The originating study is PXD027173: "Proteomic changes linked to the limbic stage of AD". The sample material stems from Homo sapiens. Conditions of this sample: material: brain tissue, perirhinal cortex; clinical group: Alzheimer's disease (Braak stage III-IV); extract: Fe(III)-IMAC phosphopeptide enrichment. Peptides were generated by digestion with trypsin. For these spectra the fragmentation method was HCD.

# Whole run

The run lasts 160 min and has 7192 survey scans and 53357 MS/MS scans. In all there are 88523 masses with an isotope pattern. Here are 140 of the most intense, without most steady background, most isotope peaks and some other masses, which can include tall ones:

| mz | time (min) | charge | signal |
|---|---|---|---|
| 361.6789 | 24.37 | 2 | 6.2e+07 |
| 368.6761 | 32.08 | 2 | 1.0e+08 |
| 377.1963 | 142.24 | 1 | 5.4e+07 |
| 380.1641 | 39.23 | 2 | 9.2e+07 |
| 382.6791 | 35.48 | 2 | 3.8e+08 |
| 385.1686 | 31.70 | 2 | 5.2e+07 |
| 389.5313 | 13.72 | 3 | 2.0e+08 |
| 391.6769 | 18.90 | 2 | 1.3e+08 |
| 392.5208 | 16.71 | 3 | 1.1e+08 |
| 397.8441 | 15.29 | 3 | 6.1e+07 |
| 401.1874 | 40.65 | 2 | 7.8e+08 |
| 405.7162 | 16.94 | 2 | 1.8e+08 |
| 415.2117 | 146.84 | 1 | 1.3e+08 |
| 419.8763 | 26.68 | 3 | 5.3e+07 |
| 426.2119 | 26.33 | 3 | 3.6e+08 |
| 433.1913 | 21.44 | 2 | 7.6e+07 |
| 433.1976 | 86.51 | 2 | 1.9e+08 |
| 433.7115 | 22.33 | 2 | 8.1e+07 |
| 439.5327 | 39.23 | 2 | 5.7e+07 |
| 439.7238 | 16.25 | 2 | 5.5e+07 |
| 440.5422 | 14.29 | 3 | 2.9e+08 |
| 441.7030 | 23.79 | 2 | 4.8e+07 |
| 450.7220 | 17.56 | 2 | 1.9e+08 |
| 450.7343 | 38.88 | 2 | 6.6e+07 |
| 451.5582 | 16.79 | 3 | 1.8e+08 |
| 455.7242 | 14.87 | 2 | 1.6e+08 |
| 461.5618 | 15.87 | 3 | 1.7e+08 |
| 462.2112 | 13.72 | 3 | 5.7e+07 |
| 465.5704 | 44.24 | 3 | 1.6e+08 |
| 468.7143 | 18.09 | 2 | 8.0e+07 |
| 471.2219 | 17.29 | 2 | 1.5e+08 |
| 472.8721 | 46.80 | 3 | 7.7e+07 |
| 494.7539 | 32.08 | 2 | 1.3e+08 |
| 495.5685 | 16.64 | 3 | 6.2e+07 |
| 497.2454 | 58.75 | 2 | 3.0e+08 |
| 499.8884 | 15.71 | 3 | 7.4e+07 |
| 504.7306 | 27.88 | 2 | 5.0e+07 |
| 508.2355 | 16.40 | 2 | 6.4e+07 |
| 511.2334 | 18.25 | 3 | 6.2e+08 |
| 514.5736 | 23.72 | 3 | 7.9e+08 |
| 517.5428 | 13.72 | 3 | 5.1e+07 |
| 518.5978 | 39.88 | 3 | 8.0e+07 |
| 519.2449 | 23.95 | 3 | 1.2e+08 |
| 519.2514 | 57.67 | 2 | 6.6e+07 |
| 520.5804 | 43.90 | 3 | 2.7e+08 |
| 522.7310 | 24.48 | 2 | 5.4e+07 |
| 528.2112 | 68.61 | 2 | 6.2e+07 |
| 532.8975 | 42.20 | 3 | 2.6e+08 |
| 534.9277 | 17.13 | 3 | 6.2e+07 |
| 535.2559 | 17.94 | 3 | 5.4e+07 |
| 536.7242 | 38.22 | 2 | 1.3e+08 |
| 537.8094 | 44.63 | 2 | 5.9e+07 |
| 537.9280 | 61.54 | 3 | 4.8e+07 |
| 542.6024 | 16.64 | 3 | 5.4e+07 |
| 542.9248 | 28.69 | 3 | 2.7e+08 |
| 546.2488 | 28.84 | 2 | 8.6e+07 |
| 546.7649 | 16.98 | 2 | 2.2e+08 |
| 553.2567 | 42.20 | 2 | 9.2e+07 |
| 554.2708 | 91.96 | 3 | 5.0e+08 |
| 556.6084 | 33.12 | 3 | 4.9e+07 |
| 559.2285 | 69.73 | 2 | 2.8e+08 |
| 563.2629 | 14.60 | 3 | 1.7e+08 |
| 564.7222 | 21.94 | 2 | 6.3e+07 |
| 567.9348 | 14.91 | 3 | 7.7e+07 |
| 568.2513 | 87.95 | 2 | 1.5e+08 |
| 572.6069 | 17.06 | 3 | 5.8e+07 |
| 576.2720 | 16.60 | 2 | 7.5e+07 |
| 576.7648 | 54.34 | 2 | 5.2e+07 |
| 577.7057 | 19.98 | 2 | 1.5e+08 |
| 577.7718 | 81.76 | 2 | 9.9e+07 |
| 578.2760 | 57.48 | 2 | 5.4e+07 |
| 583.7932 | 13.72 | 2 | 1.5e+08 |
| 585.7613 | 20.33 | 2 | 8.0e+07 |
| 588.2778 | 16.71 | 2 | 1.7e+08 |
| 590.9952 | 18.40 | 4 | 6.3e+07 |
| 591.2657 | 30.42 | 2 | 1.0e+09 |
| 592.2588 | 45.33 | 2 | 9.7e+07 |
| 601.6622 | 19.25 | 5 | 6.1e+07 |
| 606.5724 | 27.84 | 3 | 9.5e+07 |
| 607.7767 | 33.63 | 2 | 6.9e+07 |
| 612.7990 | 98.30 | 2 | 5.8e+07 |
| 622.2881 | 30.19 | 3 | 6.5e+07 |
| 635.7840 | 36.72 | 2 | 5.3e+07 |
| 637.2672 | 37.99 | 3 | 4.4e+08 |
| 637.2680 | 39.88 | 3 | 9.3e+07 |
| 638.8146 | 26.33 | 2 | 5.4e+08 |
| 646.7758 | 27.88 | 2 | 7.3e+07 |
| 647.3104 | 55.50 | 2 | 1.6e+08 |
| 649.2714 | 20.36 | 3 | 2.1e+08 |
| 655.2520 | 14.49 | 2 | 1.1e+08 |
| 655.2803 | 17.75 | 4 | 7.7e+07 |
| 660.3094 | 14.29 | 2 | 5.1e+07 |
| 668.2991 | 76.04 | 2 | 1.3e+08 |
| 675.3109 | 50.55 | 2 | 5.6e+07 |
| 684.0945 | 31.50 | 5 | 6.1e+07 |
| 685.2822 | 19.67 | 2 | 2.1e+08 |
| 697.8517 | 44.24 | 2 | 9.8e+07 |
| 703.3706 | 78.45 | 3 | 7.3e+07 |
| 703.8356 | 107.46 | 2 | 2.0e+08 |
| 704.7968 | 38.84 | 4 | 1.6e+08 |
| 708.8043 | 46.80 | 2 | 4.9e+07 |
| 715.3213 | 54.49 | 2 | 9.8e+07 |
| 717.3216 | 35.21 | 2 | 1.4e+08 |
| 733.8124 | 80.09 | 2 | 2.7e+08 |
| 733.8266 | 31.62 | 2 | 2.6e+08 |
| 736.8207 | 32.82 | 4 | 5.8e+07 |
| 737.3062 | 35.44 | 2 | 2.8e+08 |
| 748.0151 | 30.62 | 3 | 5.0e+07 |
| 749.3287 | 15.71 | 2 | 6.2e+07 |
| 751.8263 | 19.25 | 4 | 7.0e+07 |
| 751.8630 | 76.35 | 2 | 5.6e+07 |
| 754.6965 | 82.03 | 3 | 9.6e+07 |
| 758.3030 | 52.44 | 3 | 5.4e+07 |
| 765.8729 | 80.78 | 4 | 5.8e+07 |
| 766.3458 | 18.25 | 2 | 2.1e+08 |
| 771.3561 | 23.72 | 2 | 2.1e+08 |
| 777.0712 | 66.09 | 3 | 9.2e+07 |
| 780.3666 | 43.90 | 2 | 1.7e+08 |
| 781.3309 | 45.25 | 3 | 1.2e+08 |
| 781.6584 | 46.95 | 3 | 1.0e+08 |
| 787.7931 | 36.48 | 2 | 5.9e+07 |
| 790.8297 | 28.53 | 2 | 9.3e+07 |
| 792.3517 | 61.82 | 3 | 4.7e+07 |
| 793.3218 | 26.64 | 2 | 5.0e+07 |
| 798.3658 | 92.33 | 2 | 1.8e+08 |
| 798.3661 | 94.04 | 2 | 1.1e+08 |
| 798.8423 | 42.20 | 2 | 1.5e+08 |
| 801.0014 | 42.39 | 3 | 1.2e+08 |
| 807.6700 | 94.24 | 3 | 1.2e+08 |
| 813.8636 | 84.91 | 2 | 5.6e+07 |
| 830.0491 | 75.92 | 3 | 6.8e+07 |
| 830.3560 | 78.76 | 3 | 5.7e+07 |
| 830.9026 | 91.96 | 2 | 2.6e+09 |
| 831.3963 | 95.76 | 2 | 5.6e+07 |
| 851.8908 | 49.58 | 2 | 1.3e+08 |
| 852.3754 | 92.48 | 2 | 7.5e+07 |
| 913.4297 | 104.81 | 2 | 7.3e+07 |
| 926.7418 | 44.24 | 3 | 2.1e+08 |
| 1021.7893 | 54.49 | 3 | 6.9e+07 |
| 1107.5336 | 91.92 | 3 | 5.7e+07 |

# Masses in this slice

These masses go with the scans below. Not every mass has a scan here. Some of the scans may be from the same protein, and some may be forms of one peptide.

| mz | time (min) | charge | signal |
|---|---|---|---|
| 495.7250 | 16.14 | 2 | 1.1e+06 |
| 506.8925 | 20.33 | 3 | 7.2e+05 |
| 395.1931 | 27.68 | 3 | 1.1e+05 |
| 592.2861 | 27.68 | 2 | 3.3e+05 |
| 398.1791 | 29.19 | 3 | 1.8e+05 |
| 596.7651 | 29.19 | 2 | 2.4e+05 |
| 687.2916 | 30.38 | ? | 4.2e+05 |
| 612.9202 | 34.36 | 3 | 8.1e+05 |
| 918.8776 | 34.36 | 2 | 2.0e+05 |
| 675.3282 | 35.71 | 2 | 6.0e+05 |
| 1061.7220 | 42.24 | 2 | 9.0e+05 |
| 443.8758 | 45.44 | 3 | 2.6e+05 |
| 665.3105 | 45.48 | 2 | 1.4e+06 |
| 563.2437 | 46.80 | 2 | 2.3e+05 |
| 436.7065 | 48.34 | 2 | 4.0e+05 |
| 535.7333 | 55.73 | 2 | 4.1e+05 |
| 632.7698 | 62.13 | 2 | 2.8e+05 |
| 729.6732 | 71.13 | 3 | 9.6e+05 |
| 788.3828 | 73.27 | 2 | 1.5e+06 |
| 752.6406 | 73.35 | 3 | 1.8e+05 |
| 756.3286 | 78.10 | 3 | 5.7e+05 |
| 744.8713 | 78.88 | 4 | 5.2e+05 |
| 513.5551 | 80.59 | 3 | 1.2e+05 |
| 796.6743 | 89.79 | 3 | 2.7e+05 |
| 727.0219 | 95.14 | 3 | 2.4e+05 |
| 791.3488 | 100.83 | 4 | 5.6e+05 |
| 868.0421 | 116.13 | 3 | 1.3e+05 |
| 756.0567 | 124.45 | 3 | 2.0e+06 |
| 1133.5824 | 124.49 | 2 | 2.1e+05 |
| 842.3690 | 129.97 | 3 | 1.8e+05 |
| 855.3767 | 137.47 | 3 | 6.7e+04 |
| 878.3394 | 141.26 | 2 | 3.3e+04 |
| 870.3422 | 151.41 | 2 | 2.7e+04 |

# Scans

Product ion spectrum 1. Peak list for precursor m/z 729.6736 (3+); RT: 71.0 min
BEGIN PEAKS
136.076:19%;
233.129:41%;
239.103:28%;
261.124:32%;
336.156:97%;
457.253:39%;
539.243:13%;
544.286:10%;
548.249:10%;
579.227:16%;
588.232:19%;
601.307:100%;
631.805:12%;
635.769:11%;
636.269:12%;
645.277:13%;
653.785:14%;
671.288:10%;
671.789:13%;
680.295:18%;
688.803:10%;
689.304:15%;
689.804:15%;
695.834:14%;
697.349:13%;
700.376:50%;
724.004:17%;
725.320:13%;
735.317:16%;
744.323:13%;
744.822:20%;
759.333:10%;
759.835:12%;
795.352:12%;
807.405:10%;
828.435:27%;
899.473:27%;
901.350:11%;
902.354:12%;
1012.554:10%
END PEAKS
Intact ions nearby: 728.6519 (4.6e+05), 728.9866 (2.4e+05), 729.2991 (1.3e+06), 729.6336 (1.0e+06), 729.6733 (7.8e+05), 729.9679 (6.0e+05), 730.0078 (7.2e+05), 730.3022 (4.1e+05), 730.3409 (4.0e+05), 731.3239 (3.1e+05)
Leading candidate: ES[Phospho]LFHSEHGALAQVGSPGAGR
Match confidence: tentative, 60%
Other contenders: ESLFHS[Phospho]EHGALAQVGSPGAGR (doubtful, 30%)
Marked peaks, assuming the first: 601.307 y7; 700.376 y8; 457.253 y5; 899.473 y10; 828.435 y9; 744.822 b13^2+ M+1; 588.232 b10^2+; 680.295 b12^2+; 724.004 precursor-NH3^3+; 735.317 b13-H2O^2+; 579.227 b10-H2O^2+; 539.243 b10-H3PO4^2+; 744.323 b13^2+; 671.789 b12-H2O^2+ M+1; 636.269 b11-H2O^2+ M+1; 635.769 b11-H2O^2+; 671.288 b12-H2O^2+; 544.286 y6; 1012.554 y11

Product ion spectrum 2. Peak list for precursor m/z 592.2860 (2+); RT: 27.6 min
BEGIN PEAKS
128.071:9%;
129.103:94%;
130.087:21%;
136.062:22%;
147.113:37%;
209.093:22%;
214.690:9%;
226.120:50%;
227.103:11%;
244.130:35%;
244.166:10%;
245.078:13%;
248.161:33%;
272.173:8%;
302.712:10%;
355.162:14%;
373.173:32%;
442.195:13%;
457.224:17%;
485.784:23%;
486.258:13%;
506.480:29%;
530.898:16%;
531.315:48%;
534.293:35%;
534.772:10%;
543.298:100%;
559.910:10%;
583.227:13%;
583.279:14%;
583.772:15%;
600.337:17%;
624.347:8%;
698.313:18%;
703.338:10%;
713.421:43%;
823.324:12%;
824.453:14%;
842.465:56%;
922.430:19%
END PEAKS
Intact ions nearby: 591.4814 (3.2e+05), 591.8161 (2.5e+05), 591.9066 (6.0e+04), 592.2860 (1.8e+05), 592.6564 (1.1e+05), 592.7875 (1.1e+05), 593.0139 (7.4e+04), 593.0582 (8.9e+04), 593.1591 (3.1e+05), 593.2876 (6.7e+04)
Leading candidate: DKEIS[Phospho]PSVTK
Match confidence: confident, 98%
Marked peaks: 543.298 precursor-H3PO4^2+; 129.103 y1-H2O; 842.465 y8-H3PO4; 226.120 b2-H2O; 531.315 y5; 713.421 y7-H3PO4; 147.113 y1; 244.130 b2; 248.161 y2; 373.173 b3; 485.784 y9-H3PO4^2+; 130.087 y1-NH3; 922.430 y8-H2O; 698.313 y6; 600.337 y6-H3PO4; 583.772 precursor-NH3^2+; 355.162 b3-H2O; 583.279 precursor-H2O^2+; 486.258 b4; 227.103 b2-NH3; 534.772 y9^2+

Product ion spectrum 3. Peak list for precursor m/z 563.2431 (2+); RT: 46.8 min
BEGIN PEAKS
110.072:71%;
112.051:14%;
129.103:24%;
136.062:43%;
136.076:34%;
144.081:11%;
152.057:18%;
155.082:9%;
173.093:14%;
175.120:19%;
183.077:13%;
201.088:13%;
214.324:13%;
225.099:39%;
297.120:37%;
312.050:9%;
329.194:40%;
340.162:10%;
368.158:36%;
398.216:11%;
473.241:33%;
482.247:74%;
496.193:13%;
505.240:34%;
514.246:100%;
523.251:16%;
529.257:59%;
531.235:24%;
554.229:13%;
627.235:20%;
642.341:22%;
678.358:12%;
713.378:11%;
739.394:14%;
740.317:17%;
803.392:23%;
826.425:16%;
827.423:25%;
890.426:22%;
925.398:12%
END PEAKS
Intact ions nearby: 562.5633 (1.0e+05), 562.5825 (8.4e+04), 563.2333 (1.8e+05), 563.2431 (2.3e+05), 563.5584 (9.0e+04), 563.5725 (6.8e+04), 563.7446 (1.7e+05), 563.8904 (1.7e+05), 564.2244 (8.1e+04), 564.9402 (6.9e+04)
Leading candidate: EAGGALMS[Phospho]PGR
Match confidence: confident, 99%
Marked peaks: 529.257 y5-H3PO4; 329.194 y3; 297.120 b4-H2O; 368.158 b5-H2O; 827.423 y9-H3PO4; 642.341 y6-H3PO4; 627.235 y5; 175.120 y1; 740.317 y6; 173.093 a2; 496.193 y4; 183.077 b2-H2O; 201.088 b2; 925.398 y9; 713.378 y7-H3PO4; 398.216 y4-H3PO4; 155.082 internal PG

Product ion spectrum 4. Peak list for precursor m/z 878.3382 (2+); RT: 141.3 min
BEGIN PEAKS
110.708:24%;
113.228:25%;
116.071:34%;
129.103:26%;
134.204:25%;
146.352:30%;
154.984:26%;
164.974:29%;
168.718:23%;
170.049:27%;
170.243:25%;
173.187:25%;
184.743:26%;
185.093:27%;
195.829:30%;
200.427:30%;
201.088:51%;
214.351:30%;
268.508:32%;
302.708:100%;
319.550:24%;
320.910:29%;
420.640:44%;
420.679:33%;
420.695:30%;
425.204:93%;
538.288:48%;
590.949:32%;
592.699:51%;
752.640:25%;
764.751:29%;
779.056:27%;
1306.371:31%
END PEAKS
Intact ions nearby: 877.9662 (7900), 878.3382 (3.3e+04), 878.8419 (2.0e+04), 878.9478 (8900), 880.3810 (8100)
Leading candidate: [Gln->pyro-Glu]-QLAELETEDGM[Oxidation]QES[Phospho]P
Match confidence: fairly confident, 85%
Marked peaks: 425.204 b4; 538.288 b5; 116.071 y1; 185.093 y2-H3PO4

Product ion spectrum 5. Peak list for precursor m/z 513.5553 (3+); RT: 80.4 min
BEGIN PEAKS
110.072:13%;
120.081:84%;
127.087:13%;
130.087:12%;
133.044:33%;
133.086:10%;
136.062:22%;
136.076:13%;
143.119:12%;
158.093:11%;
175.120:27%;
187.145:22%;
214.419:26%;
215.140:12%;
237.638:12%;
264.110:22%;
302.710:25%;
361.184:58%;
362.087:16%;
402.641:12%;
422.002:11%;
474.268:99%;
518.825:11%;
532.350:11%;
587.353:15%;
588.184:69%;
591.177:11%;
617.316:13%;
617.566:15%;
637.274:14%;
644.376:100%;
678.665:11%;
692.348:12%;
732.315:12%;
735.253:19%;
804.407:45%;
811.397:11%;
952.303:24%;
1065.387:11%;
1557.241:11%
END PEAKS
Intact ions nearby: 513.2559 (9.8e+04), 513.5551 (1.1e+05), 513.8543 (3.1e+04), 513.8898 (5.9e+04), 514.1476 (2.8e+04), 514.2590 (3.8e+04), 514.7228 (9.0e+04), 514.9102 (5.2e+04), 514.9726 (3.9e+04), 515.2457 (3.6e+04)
Leading candidate: HGS[Phospho]PEFC[Carbamidomethyl]GILGER
Match confidence: confident, 99%
Marked peaks: 644.376 y6; 474.268 y4; 120.081 imm(F); 588.184 b5; 361.184 y3; 804.407 y7; 133.044 imm(C(cam)); 175.120 y1; 952.303 b8; 264.110 b3-H3PO4; 735.253 b6; 362.087 b3; 587.353 y5; 637.274 b6-H3PO4; 110.072 imm(H); 237.638 y4^2+; 1065.387 b9; 158.093 y1-NH3

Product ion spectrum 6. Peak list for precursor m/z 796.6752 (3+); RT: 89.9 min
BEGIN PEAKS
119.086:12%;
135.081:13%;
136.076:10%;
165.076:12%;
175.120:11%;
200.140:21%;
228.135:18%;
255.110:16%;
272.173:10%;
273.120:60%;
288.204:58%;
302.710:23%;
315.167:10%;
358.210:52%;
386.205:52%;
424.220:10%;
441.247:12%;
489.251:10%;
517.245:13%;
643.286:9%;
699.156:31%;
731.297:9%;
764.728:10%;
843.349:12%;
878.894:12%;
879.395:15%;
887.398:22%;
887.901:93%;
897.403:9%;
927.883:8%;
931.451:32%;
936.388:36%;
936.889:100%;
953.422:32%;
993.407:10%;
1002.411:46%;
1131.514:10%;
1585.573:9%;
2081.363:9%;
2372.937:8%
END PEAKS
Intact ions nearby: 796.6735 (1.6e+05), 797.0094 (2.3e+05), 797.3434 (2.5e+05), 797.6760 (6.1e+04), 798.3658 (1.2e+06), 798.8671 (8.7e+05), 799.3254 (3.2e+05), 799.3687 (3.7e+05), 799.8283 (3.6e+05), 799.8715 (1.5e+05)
Leading candidate: ASNIMPSSSFHMS[Phospho]PTSNEDLR
Match confidence: fairly confident, 90%
Marked peaks: 273.120 b3; 288.204 y2; 358.210 a4; 386.205 b4; 936.388 y16^2+; 931.451 y8; 887.398 y16-H3PO4^2+; 255.110 b3-H2O; 517.245 b5; 175.120 y1; 315.167 internal SNI; 489.251 a5; 1131.514 y10-H3PO4; 643.286 internal PSSSFH; 927.883 y16-NH3^2+

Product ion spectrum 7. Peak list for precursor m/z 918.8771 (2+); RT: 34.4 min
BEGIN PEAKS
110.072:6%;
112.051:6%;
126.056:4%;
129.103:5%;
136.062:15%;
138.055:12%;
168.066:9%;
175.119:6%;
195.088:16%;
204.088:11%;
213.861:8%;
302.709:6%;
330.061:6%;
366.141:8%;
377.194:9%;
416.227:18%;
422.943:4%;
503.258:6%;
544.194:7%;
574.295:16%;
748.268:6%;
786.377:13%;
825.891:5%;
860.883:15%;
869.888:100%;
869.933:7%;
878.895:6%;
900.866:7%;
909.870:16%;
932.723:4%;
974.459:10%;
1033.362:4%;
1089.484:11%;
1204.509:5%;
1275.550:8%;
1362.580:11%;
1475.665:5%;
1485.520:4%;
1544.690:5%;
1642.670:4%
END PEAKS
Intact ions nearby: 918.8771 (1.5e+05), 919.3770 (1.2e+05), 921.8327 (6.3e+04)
Leading candidate: HGS[Phospho]LSADDSTPDASPGSR
Match confidence: confident, 98%
Marked peaks: 869.888 precursor-H3PO4^2+; 416.227 y4; 909.870 precursor-H2O^2+; 574.295 y6; 195.088 b2; 786.377 y8; 1089.484 y11; 1362.580 y14; 974.459 y10; 377.194 b4-H3PO4; 1275.550 y13; 544.194 b5-H2O; 748.268 b7; 503.258 y5; 175.119 y1; 110.072 imm(H); 1475.665 y15; 1544.690 y16-H3PO4; 1204.509 y12; 1033.362 b10-H2O; 1642.670 y16

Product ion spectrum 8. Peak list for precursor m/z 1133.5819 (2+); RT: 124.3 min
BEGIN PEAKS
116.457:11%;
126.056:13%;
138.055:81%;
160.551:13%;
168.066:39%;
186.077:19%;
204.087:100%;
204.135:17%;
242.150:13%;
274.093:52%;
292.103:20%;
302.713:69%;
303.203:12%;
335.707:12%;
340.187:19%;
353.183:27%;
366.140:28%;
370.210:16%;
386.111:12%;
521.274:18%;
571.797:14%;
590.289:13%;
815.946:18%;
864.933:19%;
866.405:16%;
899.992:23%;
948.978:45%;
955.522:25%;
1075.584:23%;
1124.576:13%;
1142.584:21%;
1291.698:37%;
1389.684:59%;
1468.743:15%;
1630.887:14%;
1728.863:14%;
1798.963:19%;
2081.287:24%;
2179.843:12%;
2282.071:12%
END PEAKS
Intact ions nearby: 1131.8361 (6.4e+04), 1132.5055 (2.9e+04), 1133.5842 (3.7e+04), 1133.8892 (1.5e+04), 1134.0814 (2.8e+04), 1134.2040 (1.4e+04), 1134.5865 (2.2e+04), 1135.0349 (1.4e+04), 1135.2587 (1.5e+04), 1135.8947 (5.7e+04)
Leading candidate: QLQPAPLEPLGS[Phospho]PDAGLGAAVGK
Match confidence: fairly confident, 90%
Marked peaks: 1389.684 y15; 948.978 y20^2+; 1291.698 y15-H3PO4; 353.183 b3-NH3; 955.522 y11; 899.992 y20-H3PO4^2+; 340.187 internal PLE; 864.933 y18^2+; 1798.963 y20-H3PO4; 521.274 b5-NH3; 815.946 y18-H3PO4^2+; 204.135 y2; 370.210 b3; 1630.887 y18-H3PO4; 1728.863 y18; 1124.576 precursor-H2O^2+; 242.150 b2; 303.203 y3

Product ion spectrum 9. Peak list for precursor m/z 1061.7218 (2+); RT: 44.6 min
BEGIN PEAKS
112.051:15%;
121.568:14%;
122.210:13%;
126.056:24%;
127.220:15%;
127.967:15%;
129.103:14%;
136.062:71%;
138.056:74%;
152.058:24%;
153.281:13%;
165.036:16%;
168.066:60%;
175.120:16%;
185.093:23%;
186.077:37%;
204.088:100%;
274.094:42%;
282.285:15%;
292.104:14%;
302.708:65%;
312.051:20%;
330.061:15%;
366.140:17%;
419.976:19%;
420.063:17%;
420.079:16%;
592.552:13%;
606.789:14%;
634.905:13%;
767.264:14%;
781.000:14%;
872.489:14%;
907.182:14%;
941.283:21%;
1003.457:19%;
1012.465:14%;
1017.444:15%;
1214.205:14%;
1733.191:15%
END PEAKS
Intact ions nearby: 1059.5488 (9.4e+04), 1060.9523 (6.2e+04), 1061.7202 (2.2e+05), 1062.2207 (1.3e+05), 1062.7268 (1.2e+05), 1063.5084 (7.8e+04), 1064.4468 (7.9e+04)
Leading candidate: unassigned

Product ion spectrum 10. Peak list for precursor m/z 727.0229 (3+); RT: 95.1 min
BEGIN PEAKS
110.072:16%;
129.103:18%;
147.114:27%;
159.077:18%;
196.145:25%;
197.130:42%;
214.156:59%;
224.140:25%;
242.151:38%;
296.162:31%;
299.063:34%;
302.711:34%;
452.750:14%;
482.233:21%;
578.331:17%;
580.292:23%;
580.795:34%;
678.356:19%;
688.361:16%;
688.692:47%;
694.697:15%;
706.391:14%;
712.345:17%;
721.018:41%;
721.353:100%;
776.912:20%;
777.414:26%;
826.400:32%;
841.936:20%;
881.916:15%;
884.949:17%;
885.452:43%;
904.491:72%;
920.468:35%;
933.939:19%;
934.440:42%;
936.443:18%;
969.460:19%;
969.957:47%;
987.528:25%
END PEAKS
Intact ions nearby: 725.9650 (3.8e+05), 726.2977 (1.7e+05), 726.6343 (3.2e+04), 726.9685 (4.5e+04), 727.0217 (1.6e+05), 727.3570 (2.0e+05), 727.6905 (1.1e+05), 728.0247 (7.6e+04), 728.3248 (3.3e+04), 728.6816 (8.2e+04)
Leading candidate: QLASEDISHIT[Phospho]PTQGFNIK
Match confidence: tentative, 60%
Other contenders: QLASEDIS[Phospho]HITPTQGFNIK (doubtful, 30%)
Marked peaks, assuming the first: 721.353 precursor-NH3^3+; 904.491 y8; 214.156 a2; 934.440 y16^2+ M+1; 721.018 precursor-H2O^3+; 242.151 b2; 920.468 y17-H3PO4^2+; 826.400 b8-H2O; 296.162 b3-NH3; 147.114 y1; 777.414 y14-H3PO4^2+ M+1; 224.140 b2-H2O; 987.528 y9-H3PO4; 482.233 b9-H2O^2+; 776.912 y14-H3PO4^2+; 969.460 y17^2+; 933.939 y16^2+; 129.103 y1-H2O; 159.077 internal AS; 884.949 y16-H3PO4^2+; 578.331 y5; 110.072 imm(H); 881.916 y15-NH3^2+; 452.750 y8^2+; 706.391 y6

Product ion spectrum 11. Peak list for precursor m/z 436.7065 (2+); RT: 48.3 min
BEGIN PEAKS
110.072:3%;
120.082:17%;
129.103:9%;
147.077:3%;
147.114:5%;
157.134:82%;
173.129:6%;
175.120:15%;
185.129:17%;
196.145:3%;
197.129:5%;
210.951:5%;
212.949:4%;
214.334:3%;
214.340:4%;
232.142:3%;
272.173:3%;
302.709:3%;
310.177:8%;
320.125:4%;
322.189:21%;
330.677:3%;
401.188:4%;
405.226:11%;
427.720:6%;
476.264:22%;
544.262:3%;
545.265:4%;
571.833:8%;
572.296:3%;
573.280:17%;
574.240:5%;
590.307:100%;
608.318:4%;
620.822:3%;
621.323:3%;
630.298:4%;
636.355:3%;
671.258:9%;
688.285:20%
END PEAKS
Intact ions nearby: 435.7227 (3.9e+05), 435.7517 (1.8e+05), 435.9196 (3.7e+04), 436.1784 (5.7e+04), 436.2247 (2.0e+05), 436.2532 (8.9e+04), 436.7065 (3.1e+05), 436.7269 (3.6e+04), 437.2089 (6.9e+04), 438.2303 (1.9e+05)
Leading candidate: ALNAT[Phospho]FR
Match confidence: confident, 99%
Marked peaks: 590.307 y5-H3PO4; 157.134 a2; 476.264 y4-H3PO4; 322.189 y2; 688.285 y5; 120.082 imm(F); 185.129 b2; 175.120 y1; 405.226 y3-H3PO4; 671.258 y5-NH3; 574.240 y4; 401.188 y6^2+

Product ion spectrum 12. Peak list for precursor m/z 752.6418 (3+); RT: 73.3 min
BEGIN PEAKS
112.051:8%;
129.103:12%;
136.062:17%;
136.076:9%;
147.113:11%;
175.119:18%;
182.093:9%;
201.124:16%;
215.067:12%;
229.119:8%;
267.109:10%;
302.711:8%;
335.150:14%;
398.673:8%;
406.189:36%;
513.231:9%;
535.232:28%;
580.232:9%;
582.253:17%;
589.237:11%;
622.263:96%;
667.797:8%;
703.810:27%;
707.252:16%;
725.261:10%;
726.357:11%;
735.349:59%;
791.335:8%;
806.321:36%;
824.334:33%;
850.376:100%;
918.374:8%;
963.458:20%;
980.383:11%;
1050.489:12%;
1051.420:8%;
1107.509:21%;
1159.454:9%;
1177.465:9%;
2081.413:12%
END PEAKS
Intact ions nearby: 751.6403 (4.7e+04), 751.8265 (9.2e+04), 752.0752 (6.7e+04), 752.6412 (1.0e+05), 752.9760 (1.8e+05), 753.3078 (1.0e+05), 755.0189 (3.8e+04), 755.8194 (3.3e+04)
Leading candidate: RES[Phospho]QGSVSS[Phospho]AGSLDLSEAC[Carbamidomethyl]R
Match confidence: tentative, 55%
Other contenders: RES[Phospho]QGSVS[Phospho]SAGSLDLSEAC[Carbamidomethyl]R (tentative, 40%)
Marked peaks, assuming the first: 850.376 y7; 622.263 y5; 735.349 y6; 406.189 y3; 806.321 b7-H2O; 824.334 b7; 535.232 y4; 1107.509 y10; 963.458 y8; 175.119 y1; 707.252 b6-H2O; 201.124 internal SL; 335.150 y2; 1050.489 y9; 980.383 b9-H3PO4; 726.357 b7-H3PO4; 725.261 b6; 229.119 internal LD; 1051.420 b10-H3PO4

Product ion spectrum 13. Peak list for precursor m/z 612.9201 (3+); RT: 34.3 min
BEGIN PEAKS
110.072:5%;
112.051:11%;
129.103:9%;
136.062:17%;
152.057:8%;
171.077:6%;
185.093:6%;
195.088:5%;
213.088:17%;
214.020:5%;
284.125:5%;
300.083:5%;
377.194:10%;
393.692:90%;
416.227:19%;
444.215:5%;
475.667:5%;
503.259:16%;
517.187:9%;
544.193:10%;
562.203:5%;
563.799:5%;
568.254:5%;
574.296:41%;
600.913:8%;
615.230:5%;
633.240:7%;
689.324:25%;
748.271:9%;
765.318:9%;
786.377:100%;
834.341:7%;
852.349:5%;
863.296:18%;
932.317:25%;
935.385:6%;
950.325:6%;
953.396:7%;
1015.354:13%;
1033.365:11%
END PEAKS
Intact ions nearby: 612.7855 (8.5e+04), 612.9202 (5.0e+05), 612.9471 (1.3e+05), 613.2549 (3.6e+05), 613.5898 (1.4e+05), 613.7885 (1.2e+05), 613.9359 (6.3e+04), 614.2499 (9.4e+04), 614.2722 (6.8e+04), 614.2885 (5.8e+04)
Same neutral mass as scan 7, in a different charge state and at about the same time. Shared peaks include scan 7's b2, b7, y4, y5, y6 and y8.
Leading candidate: HGS[Phospho]LSADDSTPDASPGSR
Match confidence: fairly confident, 95%
Marked peaks: 786.377 y8; 393.692 y8^2+; 574.296 y6; 932.317 b9-H2O; 689.324 y7; 416.227 y4; 863.296 b8; 213.088 internal PD; 503.259 y5; 1033.365 b10-H2O; 544.193 b5-H2O; 377.194 b4-H3PO4; 748.271 b7; 765.318 b8-H3PO4; 517.187 b10-H2O^2+; 633.240 b6; 953.396 b10-H3PO4; 950.325 b9; 185.093 internal SP; 444.215 y9^2+; 562.203 b5; 615.230 b6-H2O; 852.349 b9-H3PO4; 284.125 internal PDA; 195.088 b2; 110.072 imm(H); 475.667 b9^2+

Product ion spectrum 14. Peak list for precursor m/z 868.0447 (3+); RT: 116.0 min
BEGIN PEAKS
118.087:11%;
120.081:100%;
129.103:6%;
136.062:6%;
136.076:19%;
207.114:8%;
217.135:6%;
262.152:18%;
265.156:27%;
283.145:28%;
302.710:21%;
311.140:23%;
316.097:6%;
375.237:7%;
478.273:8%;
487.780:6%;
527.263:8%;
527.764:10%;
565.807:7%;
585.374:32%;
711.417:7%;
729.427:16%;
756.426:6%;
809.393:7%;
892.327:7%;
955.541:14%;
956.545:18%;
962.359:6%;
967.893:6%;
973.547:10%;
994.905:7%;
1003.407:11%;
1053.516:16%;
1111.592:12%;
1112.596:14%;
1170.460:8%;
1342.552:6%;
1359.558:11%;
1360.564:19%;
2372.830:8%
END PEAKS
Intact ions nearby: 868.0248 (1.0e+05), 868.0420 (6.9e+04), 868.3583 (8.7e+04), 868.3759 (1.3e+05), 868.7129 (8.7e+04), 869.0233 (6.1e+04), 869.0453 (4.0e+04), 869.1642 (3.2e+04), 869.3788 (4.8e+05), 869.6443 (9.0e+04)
Leading candidate: YFSGGESDTGSSAESSPFGS[Phospho]PLLSR
Match confidence: fairly confident, 90%
Marked peaks: 120.081 imm(F); 585.374 y5; 283.145 a2; 311.140 b2; 136.076 imm(Y); 262.152 y2; 1053.516 y9; 955.541 y9-H3PO4; 527.764 y9^2+ M+1; 527.263 y9^2+; 478.273 y9-H3PO4^2+; 711.417 y7-H3PO4; 809.393 y7; 375.237 y3

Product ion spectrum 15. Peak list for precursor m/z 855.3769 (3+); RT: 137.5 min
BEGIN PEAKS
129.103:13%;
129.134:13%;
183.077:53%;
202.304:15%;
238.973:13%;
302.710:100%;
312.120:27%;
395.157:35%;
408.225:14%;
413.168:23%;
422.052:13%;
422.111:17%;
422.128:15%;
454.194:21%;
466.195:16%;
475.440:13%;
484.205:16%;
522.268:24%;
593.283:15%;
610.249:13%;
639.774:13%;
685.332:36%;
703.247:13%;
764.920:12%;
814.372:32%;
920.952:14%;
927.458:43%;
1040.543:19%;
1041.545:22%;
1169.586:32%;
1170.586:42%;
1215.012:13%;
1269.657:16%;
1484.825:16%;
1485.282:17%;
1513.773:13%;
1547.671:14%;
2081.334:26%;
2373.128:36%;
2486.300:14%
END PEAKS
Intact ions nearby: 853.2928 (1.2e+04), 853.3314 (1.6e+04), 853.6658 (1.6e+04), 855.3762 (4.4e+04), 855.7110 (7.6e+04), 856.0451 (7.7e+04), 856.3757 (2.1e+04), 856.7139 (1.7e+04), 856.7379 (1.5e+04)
Leading candidate: [Acetyl]-S[Phospho]AETASGPTEDQVEILEYNFNK
Match confidence: fairly confident, 95%
Marked peaks: 183.077 b2-H3PO4; 927.458 y7; 1170.586 y9 M+1; 685.332 y5; 1169.586 y9; 814.372 y6; 312.120 b3-H3PO4; 522.268 y4; 413.168 b4-H3PO4; 1041.545 y8 M+1; 1040.543 y8; 484.205 b5-H3PO4; 408.225 y3; 129.103 y1-H2O

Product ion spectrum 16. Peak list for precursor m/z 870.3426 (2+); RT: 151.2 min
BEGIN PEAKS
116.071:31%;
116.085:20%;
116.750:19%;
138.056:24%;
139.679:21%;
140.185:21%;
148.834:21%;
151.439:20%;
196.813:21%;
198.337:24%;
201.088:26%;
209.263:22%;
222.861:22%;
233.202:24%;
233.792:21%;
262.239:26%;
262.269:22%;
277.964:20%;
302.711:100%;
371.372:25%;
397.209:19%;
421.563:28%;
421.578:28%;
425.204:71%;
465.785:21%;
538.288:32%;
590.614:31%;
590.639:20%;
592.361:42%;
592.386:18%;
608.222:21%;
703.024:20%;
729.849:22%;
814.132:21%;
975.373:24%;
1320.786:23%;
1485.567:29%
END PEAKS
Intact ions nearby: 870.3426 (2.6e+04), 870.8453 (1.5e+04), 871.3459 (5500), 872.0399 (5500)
Relative to scan 4, the neutral mass is about 15.99 Da lighter. The peaks in common include that scan's b4, b5 and y1.
Leading candidate: [Gln->pyro-Glu]-QLAELETEDGMQES[Phospho]P
Match confidence: fairly confident, 85%
Other contenders: [Gln->pyro-Glu]-QLAELET[Phospho]EDGMQESP (doubtful, 5%)
Marked peaks, assuming the first: 425.204 b4; 538.288 b5; 116.071 y1; 975.373 y9-H3PO4; 397.209 a4

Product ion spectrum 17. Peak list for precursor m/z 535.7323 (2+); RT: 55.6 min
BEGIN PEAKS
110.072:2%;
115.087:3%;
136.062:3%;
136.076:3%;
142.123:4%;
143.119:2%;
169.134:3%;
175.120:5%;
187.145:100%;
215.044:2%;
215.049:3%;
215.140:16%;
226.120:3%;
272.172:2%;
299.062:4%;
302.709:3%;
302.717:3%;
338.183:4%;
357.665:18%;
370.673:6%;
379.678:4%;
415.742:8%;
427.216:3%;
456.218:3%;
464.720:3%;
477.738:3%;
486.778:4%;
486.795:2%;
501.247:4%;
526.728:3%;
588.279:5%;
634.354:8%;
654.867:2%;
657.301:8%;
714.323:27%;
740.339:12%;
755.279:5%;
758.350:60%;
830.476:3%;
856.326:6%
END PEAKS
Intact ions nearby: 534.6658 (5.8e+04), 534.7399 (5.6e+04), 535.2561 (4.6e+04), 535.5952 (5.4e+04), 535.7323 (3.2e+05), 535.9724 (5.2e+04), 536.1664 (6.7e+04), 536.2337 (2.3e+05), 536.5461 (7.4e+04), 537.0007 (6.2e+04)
Leading candidate: TITS[Phospho]SYYR
Match confidence: confident, 98%
Marked peaks: 187.145 a2; 758.350 y6-H3PO4; 215.140 b2; 657.301 y5-H3PO4; 856.326 y6; 588.279 y4; 175.120 y1; 755.279 y5; 338.183 y2; 379.678 y6-H3PO4^2+; 501.247 y3; 136.076 imm(Y); 526.728 precursor-H2O^2+

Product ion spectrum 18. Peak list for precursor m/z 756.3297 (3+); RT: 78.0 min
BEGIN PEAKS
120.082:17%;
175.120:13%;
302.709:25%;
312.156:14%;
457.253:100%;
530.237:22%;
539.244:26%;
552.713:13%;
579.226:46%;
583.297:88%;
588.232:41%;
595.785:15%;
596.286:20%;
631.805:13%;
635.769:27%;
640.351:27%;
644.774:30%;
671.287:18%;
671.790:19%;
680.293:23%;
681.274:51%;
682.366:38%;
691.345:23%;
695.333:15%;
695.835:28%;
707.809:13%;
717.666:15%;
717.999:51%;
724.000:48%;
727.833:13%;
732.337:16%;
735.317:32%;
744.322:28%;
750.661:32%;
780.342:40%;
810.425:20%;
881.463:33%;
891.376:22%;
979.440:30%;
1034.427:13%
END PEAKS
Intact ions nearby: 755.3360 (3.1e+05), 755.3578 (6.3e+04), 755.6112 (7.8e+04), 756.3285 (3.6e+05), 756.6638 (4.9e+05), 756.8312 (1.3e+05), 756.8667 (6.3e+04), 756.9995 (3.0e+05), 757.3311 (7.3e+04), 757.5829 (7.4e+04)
Leading candidate: ES[Phospho]LFHSEHGALAQVGS[Phospho]PGAGR
Match confidence: tentative, 50%
Other contenders: ESLFHS[Phospho]EHGALAQVGS[Phospho]PGAGR (tentative, 45%)
Marked peaks, assuming the first: 457.253 y5; 583.297 y7-H3PO4; 681.274 y7; 579.226 b10-H2O^2+; 588.232 b10^2+; 780.342 y8; 682.366 y8-H3PO4; 881.463 y10-H3PO4; 735.317 b13-H2O^2+; 750.661 precursor-NH3^3+; 644.774 b11^2+; 979.440 y10; 744.322 b13^2+; 635.769 b11-H2O^2+; 539.244 b10-H3PO4^2+; 680.293 b12^2+; 891.376 y9-NH3; 596.286 b5-H3PO4; 810.425 y9-H3PO4; 671.790 b12-H2O^2+ M+1; 671.287 b12-H2O^2+; 120.082 imm(F); 695.333 b13-H3PO4^2+; 595.785 b11-H3PO4^2+; 312.156 b3-H3PO4; 552.713 b9^2+; 175.120 y1

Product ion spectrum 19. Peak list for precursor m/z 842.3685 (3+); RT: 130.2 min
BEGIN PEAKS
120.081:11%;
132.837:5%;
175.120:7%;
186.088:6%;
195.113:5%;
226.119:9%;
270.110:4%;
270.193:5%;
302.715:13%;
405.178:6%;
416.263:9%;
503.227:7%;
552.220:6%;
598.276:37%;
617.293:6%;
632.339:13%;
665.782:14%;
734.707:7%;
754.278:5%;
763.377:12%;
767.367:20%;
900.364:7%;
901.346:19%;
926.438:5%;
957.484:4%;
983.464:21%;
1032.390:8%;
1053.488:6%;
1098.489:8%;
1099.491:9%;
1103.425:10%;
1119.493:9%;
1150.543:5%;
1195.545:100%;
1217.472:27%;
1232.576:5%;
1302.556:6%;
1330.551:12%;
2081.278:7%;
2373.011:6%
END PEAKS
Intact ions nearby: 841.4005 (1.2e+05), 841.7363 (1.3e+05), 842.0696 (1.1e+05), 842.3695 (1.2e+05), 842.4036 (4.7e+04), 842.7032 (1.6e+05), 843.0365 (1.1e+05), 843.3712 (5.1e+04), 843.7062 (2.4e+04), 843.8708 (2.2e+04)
Leading candidate: AGVVAEY[Phospho]PAEKLAFS[Phospho]AVC[Carbamidomethyl]PDDR
Match confidence: tentative, 45%
Marked peaks: 1195.545 b11; 598.276 b11^2+; 1217.472 y10; 665.782 y11^2+; 1330.551 y11; 120.081 imm(F); 1119.493 y10-H3PO4; 175.120 y1; 405.178 y3; 1232.576 y11-H3PO4

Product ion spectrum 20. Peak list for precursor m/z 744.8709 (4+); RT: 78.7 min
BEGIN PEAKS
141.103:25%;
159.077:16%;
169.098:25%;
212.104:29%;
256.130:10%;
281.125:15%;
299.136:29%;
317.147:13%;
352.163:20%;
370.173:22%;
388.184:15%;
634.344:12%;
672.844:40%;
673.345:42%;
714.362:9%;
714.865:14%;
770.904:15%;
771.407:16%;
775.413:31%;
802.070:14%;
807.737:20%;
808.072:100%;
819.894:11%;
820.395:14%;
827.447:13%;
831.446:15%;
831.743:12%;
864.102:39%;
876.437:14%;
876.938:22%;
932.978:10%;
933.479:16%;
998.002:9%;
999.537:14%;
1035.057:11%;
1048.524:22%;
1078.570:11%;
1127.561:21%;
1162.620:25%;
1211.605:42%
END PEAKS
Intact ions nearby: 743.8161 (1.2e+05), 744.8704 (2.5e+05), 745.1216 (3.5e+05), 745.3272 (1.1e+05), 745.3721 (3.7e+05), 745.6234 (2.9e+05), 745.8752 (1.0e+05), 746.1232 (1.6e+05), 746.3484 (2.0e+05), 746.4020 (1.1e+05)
Leading candidate: ASASAPAPASATEILLT[Phospho]PAREEQPPQHR
Match confidence: fairly confident, 90%
Marked peaks: 673.345 y11^2+ M+1; 672.844 y11^2+; 299.136 b4-H2O; 212.104 b3-H2O; 876.938 y14^2+ M+1; 370.173 b5-H2O; 807.737 y21^3+; 159.077 b2; 771.407 y13-H3PO4^2+ M+1; 933.479 y15^2+ M+1; 388.184 b5; 770.904 y13-H3PO4^2+; 714.865 y12-H3PO4^2+ M+1; 820.395 y13^2+ M+1; 876.437 y14^2+; 827.447 y14-H3PO4^2+; 317.147 b4; 634.344 y5; 819.894 y13^2+; 932.978 y15^2+; 256.130 internal SAP; 714.362 y12-H3PO4^2+

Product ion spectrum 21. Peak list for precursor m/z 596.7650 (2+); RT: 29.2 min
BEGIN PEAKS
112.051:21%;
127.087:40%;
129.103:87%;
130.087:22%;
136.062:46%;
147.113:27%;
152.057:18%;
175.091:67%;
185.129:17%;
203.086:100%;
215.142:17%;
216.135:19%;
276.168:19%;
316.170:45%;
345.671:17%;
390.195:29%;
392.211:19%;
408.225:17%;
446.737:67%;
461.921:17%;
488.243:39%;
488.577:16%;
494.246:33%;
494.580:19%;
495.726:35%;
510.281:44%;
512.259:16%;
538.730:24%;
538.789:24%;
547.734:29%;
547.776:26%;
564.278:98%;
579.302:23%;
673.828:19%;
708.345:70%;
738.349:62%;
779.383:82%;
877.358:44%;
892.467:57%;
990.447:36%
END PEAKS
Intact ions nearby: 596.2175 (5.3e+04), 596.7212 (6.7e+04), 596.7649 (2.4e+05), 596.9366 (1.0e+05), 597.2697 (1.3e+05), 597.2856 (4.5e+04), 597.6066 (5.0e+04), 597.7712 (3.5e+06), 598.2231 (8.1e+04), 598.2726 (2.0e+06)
Leading candidate: AMLAES[Phospho]PHTR
Match confidence: confident, 99%
Marked peaks: 203.086 b2; 779.383 y7-H3PO4; 708.345 y6-H3PO4; 175.091 a2; 446.737 y8-H3PO4^2+; 892.467 y8-H3PO4; 316.170 b3; 877.358 y7; 510.281 y4; 990.447 y8; 495.726 y8^2+; 390.195 y7-H3PO4^2+; 547.776 precursor-H3PO4^2+; 579.302 y5-H3PO4; 276.168 y2; 185.129 internal LA; 512.259 y9-H3PO4^2+

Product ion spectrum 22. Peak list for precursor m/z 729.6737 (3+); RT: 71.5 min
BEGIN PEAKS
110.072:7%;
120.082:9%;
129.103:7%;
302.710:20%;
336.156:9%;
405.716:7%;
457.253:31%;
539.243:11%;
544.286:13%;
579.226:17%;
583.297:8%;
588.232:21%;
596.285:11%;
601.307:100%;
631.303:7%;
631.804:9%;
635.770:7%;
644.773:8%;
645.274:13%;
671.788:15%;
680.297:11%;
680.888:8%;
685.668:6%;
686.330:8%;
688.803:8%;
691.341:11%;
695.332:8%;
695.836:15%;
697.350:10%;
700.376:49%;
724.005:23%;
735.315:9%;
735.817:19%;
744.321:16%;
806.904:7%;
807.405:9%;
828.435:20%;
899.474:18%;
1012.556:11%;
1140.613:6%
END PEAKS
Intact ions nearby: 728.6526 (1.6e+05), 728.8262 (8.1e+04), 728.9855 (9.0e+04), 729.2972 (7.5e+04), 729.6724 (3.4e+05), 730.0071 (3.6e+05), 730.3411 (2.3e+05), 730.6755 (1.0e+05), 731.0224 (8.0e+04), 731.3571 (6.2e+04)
Leading candidate: ESLFHS[Phospho]EHGALAQVGSPGAGR
Match confidence: leaning, 80%
Other contenders: ES[Phospho]LFHSEHGALAQVGSPGAGR (doubtful, 10%)
Marked peaks, assuming the first: 601.307 y7; 700.376 y8; 457.253 y5; 588.232 b10^2+; 828.435 y9; 899.474 y10; 579.226 b10-H2O^2+; 744.321 b13^2+; 544.286 y6; 645.274 b11^2+ M+1; 680.297 b12^2+; 539.243 b10-H3PO4^2+; 596.285 b5-H2O; 1012.556 y11; 735.315 b13-H2O^2+; 631.804 b12-H3PO4^2+ M+1; 120.082 imm(F); 807.405 y17-H3PO4^2+ M+1; 644.773 b11^2+; 583.297 y7-H2O; 695.332 b13-H3PO4^2+; 635.770 b11-H2O^2+; 405.716 y9-H2O^2+; 806.904 y17-H3PO4^2+; 110.072 imm(H); 631.303 b12-H3PO4^2+; 1140.613 y13

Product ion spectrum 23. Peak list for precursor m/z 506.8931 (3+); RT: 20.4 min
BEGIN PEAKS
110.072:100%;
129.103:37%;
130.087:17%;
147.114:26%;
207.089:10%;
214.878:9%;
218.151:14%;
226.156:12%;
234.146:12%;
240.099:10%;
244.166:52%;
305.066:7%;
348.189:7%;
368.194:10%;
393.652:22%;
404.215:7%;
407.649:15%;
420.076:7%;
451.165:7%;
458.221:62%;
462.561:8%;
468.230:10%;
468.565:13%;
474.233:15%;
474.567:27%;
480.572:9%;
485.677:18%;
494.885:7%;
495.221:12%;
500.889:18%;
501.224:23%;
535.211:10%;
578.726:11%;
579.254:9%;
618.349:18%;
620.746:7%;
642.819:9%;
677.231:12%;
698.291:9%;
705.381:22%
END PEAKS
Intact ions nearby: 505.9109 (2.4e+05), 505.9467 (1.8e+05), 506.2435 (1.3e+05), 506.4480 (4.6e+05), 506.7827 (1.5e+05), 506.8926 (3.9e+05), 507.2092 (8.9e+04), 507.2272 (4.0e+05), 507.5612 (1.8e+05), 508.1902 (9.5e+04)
Leading candidate: HS[Phospho]LGSDHSSVSTPK
Match confidence: confident, 98%
Marked peaks: 110.072 imm(H); 244.166 y2; 129.103 y1-H2O; 147.114 y1; 501.224 precursor-H2O^3+ M+1; 705.381 y7; 485.677 b9-H2O^2+; 500.889 precursor-H2O^3+; 618.349 y6; 130.087 y1-NH3; 474.233 precursor-H3PO4^3+; 407.649 b7^2+; 677.231 b6; 226.156 y2-H2O; 578.726 b11-H2O^2+; 207.089 b2-H3PO4; 535.211 b10-H2O^2+; 579.254 b6-H3PO4; 451.165 b8^2+; 305.066 b2

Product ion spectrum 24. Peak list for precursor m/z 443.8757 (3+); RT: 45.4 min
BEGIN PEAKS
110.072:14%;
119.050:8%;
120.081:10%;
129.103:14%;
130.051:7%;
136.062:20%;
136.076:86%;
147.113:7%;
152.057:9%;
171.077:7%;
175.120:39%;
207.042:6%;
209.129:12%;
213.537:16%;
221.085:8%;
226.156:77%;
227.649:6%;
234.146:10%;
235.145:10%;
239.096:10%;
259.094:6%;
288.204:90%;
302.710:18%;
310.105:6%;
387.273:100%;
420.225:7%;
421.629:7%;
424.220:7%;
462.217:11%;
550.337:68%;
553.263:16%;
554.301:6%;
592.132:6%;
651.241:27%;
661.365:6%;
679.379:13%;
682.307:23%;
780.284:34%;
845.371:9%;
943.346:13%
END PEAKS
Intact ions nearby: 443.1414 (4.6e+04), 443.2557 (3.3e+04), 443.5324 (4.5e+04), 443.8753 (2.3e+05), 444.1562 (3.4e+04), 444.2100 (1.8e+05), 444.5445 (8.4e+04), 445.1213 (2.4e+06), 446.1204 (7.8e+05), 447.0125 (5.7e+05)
Leading candidate: KPS[Phospho]EEEYVIR
Match confidence: confident, 99%
Marked peaks: 387.273 y3; 288.204 y2; 136.076 imm(Y); 226.156 b2; 550.337 y4; 175.120 y1; 780.284 b6; 651.241 b5; 682.307 b6-H3PO4; 553.263 b5-H3PO4; 943.346 b7; 679.379 y5; 209.129 b2-NH3; 845.371 b7-H3PO4; 424.220 b4-H3PO4; 661.365 y5-H2O; 259.094 internal EE

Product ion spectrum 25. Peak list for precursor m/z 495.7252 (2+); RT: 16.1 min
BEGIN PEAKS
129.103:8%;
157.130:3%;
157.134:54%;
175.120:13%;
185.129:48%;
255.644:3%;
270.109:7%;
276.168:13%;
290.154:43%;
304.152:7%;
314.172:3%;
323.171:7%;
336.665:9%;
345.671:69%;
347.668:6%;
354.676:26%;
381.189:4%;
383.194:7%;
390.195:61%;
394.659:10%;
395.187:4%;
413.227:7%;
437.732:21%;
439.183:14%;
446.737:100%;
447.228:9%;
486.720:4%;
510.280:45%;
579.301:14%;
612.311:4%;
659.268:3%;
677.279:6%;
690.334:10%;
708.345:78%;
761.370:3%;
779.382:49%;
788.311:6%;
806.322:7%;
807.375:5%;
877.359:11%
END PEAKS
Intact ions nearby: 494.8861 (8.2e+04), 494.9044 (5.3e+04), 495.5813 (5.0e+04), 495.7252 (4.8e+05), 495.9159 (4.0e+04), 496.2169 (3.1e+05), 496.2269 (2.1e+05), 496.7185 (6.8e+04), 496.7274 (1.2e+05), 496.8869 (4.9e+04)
Against scan 21, the neutral mass is about 202.08 Da lighter. Recurring here: scan 21's y2, y4 and y7.
Leading candidate: LAES[Phospho]PHTR
Match confidence: confident, 99%
Marked peaks: 446.737 precursor-H3PO4^2+; 708.345 y6-H3PO4; 390.195 y7-H3PO4^2+; 157.134 a2; 779.382 y7-H3PO4; 185.129 b2; 510.280 y4; 290.154 y5-H3PO4^2+; 354.676 y6-H3PO4^2+; 579.301 y5-H3PO4; 439.183 y7^2+; 276.168 y2; 175.120 y1; 877.359 y7; 394.659 y6-H2O^2+; 806.322 y6; 413.227 y3; 383.194 b4-H3PO4; 788.311 y6-H2O; 677.279 y5; 486.720 precursor-H2O^2+; 314.172 b3; 255.644 y4^2+; 659.268 y5-H2O

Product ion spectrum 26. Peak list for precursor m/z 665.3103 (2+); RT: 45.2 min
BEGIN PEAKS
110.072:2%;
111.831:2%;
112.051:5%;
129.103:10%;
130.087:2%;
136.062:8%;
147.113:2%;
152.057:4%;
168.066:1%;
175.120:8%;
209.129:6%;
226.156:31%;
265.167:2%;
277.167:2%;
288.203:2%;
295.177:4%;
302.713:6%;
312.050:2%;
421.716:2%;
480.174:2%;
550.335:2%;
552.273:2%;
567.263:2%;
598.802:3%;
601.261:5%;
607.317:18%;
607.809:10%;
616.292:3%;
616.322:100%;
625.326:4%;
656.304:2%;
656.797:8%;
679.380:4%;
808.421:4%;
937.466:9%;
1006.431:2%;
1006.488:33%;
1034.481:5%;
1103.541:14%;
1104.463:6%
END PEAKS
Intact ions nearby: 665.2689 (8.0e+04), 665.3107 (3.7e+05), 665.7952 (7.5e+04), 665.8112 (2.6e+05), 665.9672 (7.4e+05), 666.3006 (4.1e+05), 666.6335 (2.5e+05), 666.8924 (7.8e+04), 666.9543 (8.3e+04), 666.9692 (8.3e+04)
The same neutral mass as scan 24, in a different charge state and at about the same time. The peaks in common include that scan's b2, y1, y2, y4 and y5.
Leading candidate: KPS[Phospho]EEEYVIR
Match confidence: confident, 99%
Marked peaks: 616.322 precursor-H3PO4^2+; 1006.488 y8-H3PO4; 226.156 b2; 1103.541 y9-H3PO4; 937.466 y7; 656.797 precursor-NH3^2+; 175.120 y1; 1104.463 y8; 209.129 b2-NH3; 601.261 y9^2+; 295.177 b3-H3PO4; 808.421 y6; 679.380 y5; 550.335 y4; 288.203 y2; 552.273 y9-H3PO4^2+; 656.304 precursor-H2O^2+

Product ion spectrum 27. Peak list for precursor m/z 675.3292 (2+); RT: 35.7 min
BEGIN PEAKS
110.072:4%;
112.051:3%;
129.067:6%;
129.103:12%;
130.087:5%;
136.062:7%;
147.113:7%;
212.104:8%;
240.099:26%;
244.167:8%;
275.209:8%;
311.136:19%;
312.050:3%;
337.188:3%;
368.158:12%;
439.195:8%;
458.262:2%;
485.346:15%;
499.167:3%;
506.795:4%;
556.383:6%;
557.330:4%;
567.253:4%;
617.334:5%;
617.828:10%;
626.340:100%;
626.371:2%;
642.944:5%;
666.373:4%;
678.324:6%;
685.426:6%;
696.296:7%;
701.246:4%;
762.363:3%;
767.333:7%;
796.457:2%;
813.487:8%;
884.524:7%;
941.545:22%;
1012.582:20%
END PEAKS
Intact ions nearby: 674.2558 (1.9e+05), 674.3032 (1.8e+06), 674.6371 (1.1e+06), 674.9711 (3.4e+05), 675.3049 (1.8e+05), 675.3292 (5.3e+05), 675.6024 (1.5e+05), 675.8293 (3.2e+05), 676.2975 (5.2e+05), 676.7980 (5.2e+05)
Leading candidate: [Acetyl]-S[Phospho]QAGAQEAPIKK
Match confidence: confident, 99%
Marked peaks: 626.340 precursor-H3PO4^2+; 240.099 b2-H3PO4; 941.545 y9; 1012.582 y10; 311.136 b3-H3PO4; 485.346 y4; 368.158 b4-H3PO4; 129.103 y1-H2O; 813.487 y7; 439.195 b5-H3PO4; 275.209 y2; 147.113 y1; 884.524 y8; 696.296 b7-H3PO4; 767.333 b8-H3PO4; 685.426 y6; 129.067 internal AG; 556.383 y5; 130.087 y1-NH3; 567.253 b6-H3PO4; 506.795 y10^2+; 796.457 y7-NH3

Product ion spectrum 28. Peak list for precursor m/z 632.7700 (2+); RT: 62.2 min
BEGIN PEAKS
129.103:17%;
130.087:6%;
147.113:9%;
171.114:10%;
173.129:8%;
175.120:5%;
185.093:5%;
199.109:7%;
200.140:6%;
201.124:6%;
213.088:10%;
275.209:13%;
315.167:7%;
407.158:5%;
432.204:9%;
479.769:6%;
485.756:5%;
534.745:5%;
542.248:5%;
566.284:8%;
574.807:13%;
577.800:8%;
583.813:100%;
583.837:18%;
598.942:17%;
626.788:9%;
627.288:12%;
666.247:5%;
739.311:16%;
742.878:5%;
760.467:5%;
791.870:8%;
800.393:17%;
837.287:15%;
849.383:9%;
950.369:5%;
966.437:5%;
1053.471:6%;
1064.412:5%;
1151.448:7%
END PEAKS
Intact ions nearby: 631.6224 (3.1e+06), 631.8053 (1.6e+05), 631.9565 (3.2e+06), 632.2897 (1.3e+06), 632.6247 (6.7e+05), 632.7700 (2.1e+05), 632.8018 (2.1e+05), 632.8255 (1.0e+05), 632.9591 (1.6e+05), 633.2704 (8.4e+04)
Leading candidate: ISNITC[Carbamidomethyl]DS[Phospho]FK
Match confidence: leaning, 65%
Other contenders: ISNIT[Phospho]C[Carbamidomethyl]DSFK (doubtful, 35%)
Marked peaks, assuming the first: 129.103 y1-H2O; 739.311 y6-H3PO4; 837.287 y6; 147.113 y1; 173.129 a2; 1151.448 y9; 315.167 b3; 1053.471 y9-H3PO4; 201.124 b2; 130.087 y1-NH3; 966.437 y8-H3PO4; 1064.412 y8; 950.369 y7

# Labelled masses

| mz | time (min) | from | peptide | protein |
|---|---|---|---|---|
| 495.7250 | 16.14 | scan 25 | LAES[Phospho]PHTR | C2CD4C |
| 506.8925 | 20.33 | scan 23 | HS[Phospho]LGSDHSSVSTPK | RGS12 |
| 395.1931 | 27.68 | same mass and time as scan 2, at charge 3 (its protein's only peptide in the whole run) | DKEIS[Phospho]PSVTK | RYBP (rests on one peptide) |
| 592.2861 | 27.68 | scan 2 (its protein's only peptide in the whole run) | DKEIS[Phospho]PSVTK | RYBP (rests on one peptide) |
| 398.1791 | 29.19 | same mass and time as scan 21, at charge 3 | AMLAES[Phospho]PHTR | C2CD4C |
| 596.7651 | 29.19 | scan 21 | AMLAES[Phospho]PHTR | C2CD4C |
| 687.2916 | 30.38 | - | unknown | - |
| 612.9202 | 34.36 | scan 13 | HGS[Phospho]LSADDSTPDASPGSR | C2CD4C |
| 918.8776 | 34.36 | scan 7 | HGS[Phospho]LSADDSTPDASPGSR | C2CD4C |
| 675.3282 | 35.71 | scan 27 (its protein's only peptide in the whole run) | [Acetyl]-S[Phospho]QAGAQEAPIKK | MUSTN1 (rests on one peptide) |
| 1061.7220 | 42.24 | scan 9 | unknown | - |
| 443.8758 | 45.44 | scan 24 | KPS[Phospho]EEEYVIR | ARHGEF6 |
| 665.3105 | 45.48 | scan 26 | KPS[Phospho]EEEYVIR | ARHGEF6 |
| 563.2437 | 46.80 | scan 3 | EAGGALMS[Phospho]PGR | C2CD4C |
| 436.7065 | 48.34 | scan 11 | ALNAT[Phospho]FR | SNX4 |
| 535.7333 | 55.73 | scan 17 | TITS[Phospho]SYYR | RAB1A (or a close relative) |
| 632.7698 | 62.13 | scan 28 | ISNITC[Carbamidomethyl]DS[Phospho]FK (site uncertain) | PHYHIPL |
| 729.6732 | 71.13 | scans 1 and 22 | ESLFHS[Phospho]EHGALAQVGSPGAGR (site uncertain) | C2CD4C |
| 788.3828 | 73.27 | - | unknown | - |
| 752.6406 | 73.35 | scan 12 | RES[Phospho]QGSVSS[Phospho]AGSLDLSEAC[Carbamidomethyl]R (site uncertain) | RGS12 |
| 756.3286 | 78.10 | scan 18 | ES[Phospho]LFHSEHGALAQVGS[Phospho]PGAGR (site uncertain) | C2CD4C |
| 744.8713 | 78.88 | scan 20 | ASASAPAPASATEILLT[Phospho]PAREEQPPQHR | ITM2C |
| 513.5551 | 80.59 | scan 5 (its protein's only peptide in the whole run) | HGS[Phospho]PEFC[Carbamidomethyl]GILGER | SHB (rests on one peptide) |
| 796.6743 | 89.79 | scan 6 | ASNIMPSSSFHMS[Phospho]PTSNEDLR | RAB11FIP2 |
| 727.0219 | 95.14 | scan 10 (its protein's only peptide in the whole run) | QLASEDISHIT[Phospho]PTQGFNIK (site uncertain) | ARL3 (rests on one peptide) |
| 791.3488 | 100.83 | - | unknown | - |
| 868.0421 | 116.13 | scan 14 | YFSGGESDTGSSAESSPFGS[Phospho]PLLSR | C2CD4C |
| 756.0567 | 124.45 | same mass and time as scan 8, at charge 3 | QLQPAPLEPLGS[Phospho]PDAGLGAAVGK | SNX4 |
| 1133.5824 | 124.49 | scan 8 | QLQPAPLEPLGS[Phospho]PDAGLGAAVGK | SNX4 |
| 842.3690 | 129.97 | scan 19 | AGVVAEY[Phospho]PAEKLAFS[Phospho]AVC[Carbamidomethyl]PDDR (only a guess) | RGS12, if the peptide is right |
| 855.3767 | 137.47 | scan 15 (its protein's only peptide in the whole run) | [Acetyl]-S[Phospho]AETASGPTEDQVEILEYNFNK | HOPX (rests on one peptide) |
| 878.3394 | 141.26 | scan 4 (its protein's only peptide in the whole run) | [Gln->pyro-Glu]-QLAELETEDGM[Oxidation]QES[Phospho]P | MTMR9 (rests on one peptide) |
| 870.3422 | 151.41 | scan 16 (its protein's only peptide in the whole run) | [Gln->pyro-Glu]-QLAELETEDGMQES[Phospho]P (site uncertain) | MTMR9 (rests on one peptide) |

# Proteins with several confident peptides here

- Scans 1, 3, 7, 13, 14, 18, 21, 22 and 25: 6 peptides of C2 calcium-dependent domain-containing protein 4C (C2CD4C, Q8TF44). These scans cover residues 151-160, 163-183, 199-234 and 260-277 of its 421 residues.
- Scans 8 and 11: 2 peptides of Sorting nexin-4 (SNX4, O95219). These scans cover residues 11-33 and 206-212 of its 450 residues.
- Scans 12 and 23: 2 peptides of Regulator of G-protein signaling 12 (RGS12, O14924). These scans cover residues 855-868 and 932-951 of its 1447 residues. Scan 19 may belong here too.